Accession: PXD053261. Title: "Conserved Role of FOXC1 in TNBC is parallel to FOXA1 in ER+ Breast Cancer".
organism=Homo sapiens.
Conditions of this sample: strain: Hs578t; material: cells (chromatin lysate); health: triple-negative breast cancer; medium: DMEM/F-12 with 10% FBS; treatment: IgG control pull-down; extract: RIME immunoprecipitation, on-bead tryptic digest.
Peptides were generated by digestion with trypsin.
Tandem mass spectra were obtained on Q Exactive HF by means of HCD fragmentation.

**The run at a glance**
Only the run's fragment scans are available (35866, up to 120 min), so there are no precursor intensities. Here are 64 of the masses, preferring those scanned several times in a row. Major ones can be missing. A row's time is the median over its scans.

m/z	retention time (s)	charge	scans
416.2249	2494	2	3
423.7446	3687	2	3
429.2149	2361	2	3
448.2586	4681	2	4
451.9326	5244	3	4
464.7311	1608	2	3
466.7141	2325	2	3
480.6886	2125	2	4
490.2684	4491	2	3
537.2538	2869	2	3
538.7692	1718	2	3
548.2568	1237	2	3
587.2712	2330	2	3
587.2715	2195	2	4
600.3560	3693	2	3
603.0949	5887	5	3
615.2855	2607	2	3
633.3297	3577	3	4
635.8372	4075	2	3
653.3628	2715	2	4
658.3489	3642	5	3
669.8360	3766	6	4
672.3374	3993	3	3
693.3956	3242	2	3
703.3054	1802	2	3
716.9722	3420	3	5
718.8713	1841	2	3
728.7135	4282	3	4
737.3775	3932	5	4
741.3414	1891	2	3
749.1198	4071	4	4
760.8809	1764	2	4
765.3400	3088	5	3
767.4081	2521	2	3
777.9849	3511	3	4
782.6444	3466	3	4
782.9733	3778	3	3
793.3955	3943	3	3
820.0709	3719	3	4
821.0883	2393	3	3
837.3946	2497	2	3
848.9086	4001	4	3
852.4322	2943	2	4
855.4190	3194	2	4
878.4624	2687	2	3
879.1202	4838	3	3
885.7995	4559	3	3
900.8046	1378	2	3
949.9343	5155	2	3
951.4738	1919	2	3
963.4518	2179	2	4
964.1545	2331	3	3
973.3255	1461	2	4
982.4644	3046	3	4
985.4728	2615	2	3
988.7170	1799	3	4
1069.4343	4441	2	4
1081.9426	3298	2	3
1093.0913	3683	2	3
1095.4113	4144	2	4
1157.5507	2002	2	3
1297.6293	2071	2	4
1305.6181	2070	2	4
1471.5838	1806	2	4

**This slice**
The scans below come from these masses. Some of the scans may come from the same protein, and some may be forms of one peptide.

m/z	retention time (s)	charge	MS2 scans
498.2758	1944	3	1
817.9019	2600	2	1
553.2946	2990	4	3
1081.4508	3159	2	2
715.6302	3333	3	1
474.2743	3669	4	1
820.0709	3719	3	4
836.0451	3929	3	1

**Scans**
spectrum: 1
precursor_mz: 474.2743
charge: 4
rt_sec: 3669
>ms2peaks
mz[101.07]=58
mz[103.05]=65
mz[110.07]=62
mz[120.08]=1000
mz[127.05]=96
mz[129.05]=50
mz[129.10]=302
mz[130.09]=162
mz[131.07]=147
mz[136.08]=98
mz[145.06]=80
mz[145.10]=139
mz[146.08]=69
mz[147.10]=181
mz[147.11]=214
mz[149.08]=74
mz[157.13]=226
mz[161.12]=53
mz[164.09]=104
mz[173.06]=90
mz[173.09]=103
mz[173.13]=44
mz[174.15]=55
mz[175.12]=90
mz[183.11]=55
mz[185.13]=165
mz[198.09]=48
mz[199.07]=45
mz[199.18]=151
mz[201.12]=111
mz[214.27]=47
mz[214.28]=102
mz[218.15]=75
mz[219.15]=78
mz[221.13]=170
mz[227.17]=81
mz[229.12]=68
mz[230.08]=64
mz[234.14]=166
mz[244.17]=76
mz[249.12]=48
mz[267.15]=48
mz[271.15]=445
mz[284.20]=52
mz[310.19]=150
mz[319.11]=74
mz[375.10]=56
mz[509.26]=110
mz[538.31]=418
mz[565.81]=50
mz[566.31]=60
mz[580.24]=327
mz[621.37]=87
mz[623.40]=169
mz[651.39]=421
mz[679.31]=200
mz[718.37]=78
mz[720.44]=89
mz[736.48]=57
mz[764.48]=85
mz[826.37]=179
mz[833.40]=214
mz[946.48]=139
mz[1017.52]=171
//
Ion assignments: 129.10 [a1], 130.09 [y1-NH3], 136.08 [b2++], 147.11 [y1], 201.12 [y2-NH3], 218.15 [y2], 284.20 [int(LGL)], 509.26 [y9++], 538.31 [b5], 565.81 [y10++], 566.31 [y10++ iso1], 651.39 [b6], 718.37 [y6], 764.48 [b7], 833.40 [y7], 946.48 [y8], 1017.52 [y9]
Top candidate: (+27.99)-KNPLGLIIALDENKEAK [medium]

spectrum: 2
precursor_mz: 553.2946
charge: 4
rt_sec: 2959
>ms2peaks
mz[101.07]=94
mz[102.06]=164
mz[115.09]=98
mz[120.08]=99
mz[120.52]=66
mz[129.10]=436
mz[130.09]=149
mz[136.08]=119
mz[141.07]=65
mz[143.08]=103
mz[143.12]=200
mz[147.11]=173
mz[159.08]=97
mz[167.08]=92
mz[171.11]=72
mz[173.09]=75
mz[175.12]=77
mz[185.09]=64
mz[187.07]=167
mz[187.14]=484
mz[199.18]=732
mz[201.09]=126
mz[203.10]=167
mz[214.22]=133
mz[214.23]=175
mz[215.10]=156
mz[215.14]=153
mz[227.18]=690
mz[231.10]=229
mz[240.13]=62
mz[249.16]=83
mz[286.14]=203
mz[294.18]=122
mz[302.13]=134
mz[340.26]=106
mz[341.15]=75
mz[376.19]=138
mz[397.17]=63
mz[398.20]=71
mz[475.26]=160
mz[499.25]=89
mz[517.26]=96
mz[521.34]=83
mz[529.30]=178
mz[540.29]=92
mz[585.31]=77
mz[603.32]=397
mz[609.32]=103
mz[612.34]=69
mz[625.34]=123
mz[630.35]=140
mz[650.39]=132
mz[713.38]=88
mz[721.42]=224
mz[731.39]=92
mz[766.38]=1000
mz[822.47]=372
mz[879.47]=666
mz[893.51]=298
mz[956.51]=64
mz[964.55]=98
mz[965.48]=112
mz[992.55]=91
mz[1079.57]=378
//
Ion assignments: 102.06 [Imm-E], 120.08 [Imm-F], 129.10 [y1-H2O], 130.09 [y1-NH3], 147.11 [y1], 187.14 [a2], 215.14 [b2], 286.14 [int(AVD)], 294.18 [y2], 302.13 [int(TEA)], 521.34 [y4], 529.30 [b5], 540.29 [y10++], 612.34 [b6-H2O], 625.34 [y12++], 630.35 [b6], 650.39 [y5], 713.38 [b7-H2O], 721.42 [y6], 731.39 [b7], 822.47 [y7], 893.51 [y8], 964.55 [y9], 1079.57 [y10]
Top candidate: TLKGETTTEAVDAATAEKVFK [high]

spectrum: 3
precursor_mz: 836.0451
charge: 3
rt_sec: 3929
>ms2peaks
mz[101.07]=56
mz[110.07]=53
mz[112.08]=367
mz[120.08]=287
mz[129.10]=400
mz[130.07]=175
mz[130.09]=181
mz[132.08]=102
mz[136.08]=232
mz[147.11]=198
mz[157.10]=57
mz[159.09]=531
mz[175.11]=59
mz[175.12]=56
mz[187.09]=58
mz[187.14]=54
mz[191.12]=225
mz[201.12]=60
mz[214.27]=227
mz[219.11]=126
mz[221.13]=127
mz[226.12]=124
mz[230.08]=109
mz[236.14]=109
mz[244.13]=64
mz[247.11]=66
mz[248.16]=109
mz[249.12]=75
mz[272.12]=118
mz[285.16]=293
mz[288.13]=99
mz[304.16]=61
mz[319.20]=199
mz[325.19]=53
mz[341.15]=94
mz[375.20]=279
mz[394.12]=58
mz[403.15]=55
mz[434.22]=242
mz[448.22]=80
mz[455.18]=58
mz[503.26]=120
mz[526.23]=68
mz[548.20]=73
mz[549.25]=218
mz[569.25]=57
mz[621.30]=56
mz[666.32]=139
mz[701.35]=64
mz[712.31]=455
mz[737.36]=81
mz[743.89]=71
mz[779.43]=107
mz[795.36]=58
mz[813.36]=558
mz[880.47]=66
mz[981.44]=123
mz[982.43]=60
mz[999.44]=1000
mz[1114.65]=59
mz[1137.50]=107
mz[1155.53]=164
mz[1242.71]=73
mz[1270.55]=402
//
Ion assignments: 101.07 [Imm-Q], 120.08 [Imm-F], 129.10 [y1-H2O], 130.09 [y1-NH3], 136.08 [Imm-Y], 147.11 [y1], 157.10 [int(GV)], 159.09 [Imm-W], 219.11 [a2], 230.08 [int(ND)], 247.11 [b2], 248.16 [y2], 272.12 [int(GVD)], 288.13 [int(WT)], 319.20 [y3], 375.20 [b3], 394.12 [int(YDD)], 403.15 [int(DDAT)], 434.22 [y4], 503.26 [b4], 549.25 [y5], 569.25 [b10++], 666.32 [b5], 712.31 [y6], 737.36 [b6], 795.36 [y7-H2O], 813.36 [y7], 981.44 [y8-H2O], 999.44 [y8], 1137.50 [b10], 1155.53 [y10], 1270.55 [y11]
Top candidate: (+27.99)-AFKQYANDNGVDGVWTYDDATK [medium]; AFK(+27.99)QYANDNGVDGVWTYDDATK [very low]

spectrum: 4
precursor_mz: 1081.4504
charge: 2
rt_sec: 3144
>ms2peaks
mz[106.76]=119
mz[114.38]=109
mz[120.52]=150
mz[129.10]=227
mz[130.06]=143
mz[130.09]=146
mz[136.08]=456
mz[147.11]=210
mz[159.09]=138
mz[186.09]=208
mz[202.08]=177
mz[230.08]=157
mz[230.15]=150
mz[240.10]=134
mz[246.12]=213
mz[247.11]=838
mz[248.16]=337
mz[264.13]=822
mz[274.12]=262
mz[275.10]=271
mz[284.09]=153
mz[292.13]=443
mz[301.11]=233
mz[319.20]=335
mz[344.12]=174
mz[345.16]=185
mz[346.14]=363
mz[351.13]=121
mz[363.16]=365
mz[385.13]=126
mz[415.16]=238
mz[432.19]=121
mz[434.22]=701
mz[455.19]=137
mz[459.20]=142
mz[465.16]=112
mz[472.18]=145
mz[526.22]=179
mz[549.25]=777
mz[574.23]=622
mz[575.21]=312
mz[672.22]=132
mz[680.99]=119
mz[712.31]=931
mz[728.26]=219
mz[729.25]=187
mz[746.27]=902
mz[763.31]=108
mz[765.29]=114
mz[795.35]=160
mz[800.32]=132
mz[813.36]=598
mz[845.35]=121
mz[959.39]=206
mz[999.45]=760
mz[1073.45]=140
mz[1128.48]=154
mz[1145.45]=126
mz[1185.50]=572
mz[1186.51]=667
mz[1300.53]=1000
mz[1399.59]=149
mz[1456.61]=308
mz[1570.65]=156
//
Ion assignments: 129.10 [y1-H2O], 130.09 [y1-NH3], 136.08 [Imm-Y], 147.11 [y1], 159.09 [Imm-W], 186.09 [int(AN)], 230.08 [int(ND)], 230.15 [y2-H2O], 248.16 [y2], 264.13 [a2], 274.12 [b2-H2O], 275.10 [b2-NH3], 292.13 [b2], 301.11 [int(AND)], 319.20 [y3], 345.16 [b3-H2O], 346.14 [b3-NH3], 363.16 [b3], 415.16 [int(ANDN)], 434.22 [y4], 459.20 [b4-H2O], 465.16 [int(YDDA)], 549.25 [y5], 574.23 [b5-H2O], 575.21 [b5-NH3], 712.31 [y6], 746.27 [b7-NH3], 763.31 [b7], 795.35 [y7-H2O], 813.36 [y7], 845.35 [b8-NH3], 959.39 [b9-H2O], 999.45 [y8], 1128.48 [y9], 1145.45 [b11-H2O], 1185.50 [y10], 1186.51 [y10 iso1], 1300.53 [y11], 1399.59 [y12], 1456.61 [y13], 1570.65 [y14]
Top candidate: QYANDNGVDGEWTYDDATK [high]

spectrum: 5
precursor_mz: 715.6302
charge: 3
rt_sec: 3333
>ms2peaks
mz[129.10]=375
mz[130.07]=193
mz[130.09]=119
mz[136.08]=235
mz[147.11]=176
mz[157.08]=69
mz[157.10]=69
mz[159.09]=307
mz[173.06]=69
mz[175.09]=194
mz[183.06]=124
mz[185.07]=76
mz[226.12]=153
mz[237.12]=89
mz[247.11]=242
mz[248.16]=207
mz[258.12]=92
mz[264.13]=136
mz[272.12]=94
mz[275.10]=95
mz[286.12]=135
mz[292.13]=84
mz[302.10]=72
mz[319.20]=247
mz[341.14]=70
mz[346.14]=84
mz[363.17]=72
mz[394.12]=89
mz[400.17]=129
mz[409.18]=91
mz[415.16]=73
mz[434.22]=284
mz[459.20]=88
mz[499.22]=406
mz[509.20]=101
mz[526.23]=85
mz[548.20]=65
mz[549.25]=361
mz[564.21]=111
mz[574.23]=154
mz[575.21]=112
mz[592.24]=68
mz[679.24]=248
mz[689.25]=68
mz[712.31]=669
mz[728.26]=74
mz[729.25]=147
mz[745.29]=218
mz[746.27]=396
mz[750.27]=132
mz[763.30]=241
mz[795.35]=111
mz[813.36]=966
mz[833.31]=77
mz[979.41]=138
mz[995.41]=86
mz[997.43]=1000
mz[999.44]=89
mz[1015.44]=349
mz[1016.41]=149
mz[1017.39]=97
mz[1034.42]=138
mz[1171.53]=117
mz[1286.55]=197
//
Compared with scan 4, the neutral mass is about 17.02 Da lighter. Shared peaks include that scan's y1, y2, y3, y4, y5, y6, y7 and y8. Moved by the same mass: scan 4's b3 to 346.14.
Ion assignments: 129.10 [y1-H2O], 130.09 [y1-NH3], 136.08 [Imm-Y], 147.11 [y1], 157.10 [int(GV)], 159.09 [Imm-W], 173.06 [int(DG)], 247.11 [a2], 248.16 [y2], 272.12 [int(GVD)], 275.10 [b2], 302.10 [int(DGE)], 319.20 [y3], 346.14 [b3], 394.12 [int(YDD)], 415.16 [int(ANDN)], 434.22 [y4], 549.25 [y5], 575.21 [b5], 689.25 [b6], 712.31 [y6], 728.26 [b7-H2O], 729.25 [b7-NH3], 746.27 [b7], 795.35 [y7-H2O], 813.36 [y7], 999.44 [y8], 1017.39 [b10]
Top candidate: (-17.03)-QYANDNGVDGEWTYDDATK [high]

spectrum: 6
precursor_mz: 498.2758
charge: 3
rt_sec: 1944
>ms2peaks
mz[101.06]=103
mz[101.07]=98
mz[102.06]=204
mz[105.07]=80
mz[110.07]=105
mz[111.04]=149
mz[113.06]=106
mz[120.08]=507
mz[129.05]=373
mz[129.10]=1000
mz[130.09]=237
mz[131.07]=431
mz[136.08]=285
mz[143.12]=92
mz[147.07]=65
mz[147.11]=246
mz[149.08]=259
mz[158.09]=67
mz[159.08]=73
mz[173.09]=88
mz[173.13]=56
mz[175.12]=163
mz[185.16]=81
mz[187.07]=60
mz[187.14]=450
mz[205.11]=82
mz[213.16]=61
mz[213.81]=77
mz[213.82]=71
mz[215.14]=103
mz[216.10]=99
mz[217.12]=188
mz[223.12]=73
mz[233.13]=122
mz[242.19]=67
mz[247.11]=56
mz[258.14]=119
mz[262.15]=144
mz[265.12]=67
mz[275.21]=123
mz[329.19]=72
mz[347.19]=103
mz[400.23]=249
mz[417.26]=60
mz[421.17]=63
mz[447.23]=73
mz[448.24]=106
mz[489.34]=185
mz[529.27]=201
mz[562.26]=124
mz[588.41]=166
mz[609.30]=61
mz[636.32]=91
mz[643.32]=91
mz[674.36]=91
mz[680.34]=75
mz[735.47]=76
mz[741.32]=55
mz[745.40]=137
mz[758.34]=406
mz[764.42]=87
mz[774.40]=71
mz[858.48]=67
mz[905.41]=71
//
Ion assignments: 102.06 [Imm-E], 120.08 [Imm-F], 129.10 [y1-H2O], 130.09 [y1-NH3], 147.11 [y1], 275.21 [y2], 329.19 [b3], 400.23 [b4], 489.34 [y4], 529.27 [b5], 588.41 [y5], 643.32 [b6], 735.47 [y6], 741.32 [b7-NH3], 758.34 [b7], 905.41 [b8]
Top candidate: RTAAENDFVTLKK [high]

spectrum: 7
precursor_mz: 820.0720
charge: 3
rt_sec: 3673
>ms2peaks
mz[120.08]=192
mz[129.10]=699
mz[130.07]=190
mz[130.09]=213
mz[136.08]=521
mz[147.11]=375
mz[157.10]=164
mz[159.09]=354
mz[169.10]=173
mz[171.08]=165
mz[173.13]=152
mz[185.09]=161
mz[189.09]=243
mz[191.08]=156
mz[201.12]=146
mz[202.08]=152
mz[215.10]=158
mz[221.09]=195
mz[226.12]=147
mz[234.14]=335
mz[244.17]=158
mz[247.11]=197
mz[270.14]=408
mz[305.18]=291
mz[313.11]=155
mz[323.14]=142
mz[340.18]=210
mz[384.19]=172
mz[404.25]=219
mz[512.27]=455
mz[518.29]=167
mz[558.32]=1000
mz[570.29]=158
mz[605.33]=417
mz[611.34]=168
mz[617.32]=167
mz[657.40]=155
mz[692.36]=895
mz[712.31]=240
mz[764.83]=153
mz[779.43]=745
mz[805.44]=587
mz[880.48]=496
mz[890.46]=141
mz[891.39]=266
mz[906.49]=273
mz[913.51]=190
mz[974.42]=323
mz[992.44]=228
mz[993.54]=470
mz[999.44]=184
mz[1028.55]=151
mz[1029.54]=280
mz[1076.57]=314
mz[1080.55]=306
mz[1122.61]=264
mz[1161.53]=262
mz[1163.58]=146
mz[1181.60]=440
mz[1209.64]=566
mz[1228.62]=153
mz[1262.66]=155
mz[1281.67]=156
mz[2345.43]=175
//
Ion assignments: 129.10 [y1-H2O], 130.09 [y1-NH3], 147.11 [y1], 191.08 [a2], 234.14 [y2], 305.18 [y3], 404.25 [y4], 518.29 [y5], 605.33 [y6], 692.36 [y7], 805.44 [y8], 891.39 [b9], 906.49 [y9], 974.42 [b10-H2O], 992.44 [b10], 1080.55 [y11], 1181.60 [y12], 1262.66 [y13-H2O]
Top candidate: MSGDLSSNVTVSVTSSTISSNVASK [high]

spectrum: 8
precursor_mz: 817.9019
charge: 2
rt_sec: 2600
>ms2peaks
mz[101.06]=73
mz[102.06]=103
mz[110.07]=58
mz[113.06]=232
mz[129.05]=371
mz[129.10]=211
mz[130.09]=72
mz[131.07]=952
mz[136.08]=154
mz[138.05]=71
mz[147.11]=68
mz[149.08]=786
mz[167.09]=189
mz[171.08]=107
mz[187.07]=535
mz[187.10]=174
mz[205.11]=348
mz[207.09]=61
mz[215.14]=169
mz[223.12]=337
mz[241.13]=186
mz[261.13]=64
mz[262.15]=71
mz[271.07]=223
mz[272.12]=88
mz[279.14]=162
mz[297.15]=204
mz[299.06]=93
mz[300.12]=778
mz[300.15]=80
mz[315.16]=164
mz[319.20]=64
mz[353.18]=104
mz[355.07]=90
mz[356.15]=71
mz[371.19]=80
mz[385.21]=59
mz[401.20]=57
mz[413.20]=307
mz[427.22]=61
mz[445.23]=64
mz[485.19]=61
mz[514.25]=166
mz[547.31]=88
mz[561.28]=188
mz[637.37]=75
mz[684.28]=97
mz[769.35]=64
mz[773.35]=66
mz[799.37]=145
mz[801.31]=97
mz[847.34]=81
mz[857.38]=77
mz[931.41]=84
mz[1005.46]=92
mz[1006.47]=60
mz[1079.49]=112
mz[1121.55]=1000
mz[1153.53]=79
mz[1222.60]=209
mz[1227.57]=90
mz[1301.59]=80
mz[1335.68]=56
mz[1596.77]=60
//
Ion assignments: 102.06 [Imm-E], 129.10 [y1-H2O], 130.09 [y1-NH3], 136.08 [Imm-Y], 147.11 [y1], 171.08 [b2], 272.12 [a3], 300.12 [b3], 300.15 [int(GEL)], 356.15 [int(PEE)], 385.21 [a4], 401.20 [int(GELT)], 413.20 [b4], 485.19 [int(PEEE)], 514.25 [b5], 561.28 [y9++], 637.37 [y5], 684.28 [int(PEEEAQ)], 1121.55 [y9], 1222.60 [y10], 1335.68 [y11]
Top candidate: (+42.01)-AGELTPEEEAQYKK [fairly high]

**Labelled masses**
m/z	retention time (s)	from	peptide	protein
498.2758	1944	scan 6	RTAAENDFVTLKK	KRT2 (or a close relative), a contaminant
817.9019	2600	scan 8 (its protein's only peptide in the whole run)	(+42.01)-AGELTPEEEAQYKK	CALML5, a contaminant (rests on one peptide)
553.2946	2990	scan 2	TLKGETTTEAVDAATAEKVFK	spg of Streptococcus sp., a contaminant
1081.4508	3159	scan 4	QYANDNGVDGEWTYDDATK	spg of Streptococcus sp., a contaminant
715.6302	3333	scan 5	(-17.03)-QYANDNGVDGEWTYDDATK	spg of Streptococcus sp., a contaminant
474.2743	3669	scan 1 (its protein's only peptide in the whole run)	(+27.99)-KNPLGLIIALDENKEAK (uncertain)	MGAM, if the peptide is right (rests on one peptide)
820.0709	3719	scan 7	MSGDLSSNVTVSVTSSTISSNVASK	KRT2 (or a close relative), a contaminant
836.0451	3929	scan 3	(+27.99)-AFKQYANDNGVDGVWTYDDATK (site uncertain)	spg of Streptococcus sp., a contaminant

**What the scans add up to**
- Scans 2, 3, 4 and 5: 3 peptides of Immunoglobulin G-binding protein G (spg, P06654, Streptococcus sp.), a common contaminant. These scans cover residues 237-276 and 325-346 of its 448 residues.
- Scans 6 and 7: 2 peptides of Keratin, type II cytoskeletal 2 epidermal (KRT2, P35908), a common contaminant. These scans cover residues 275-287 and 491-515 of its 639 residues.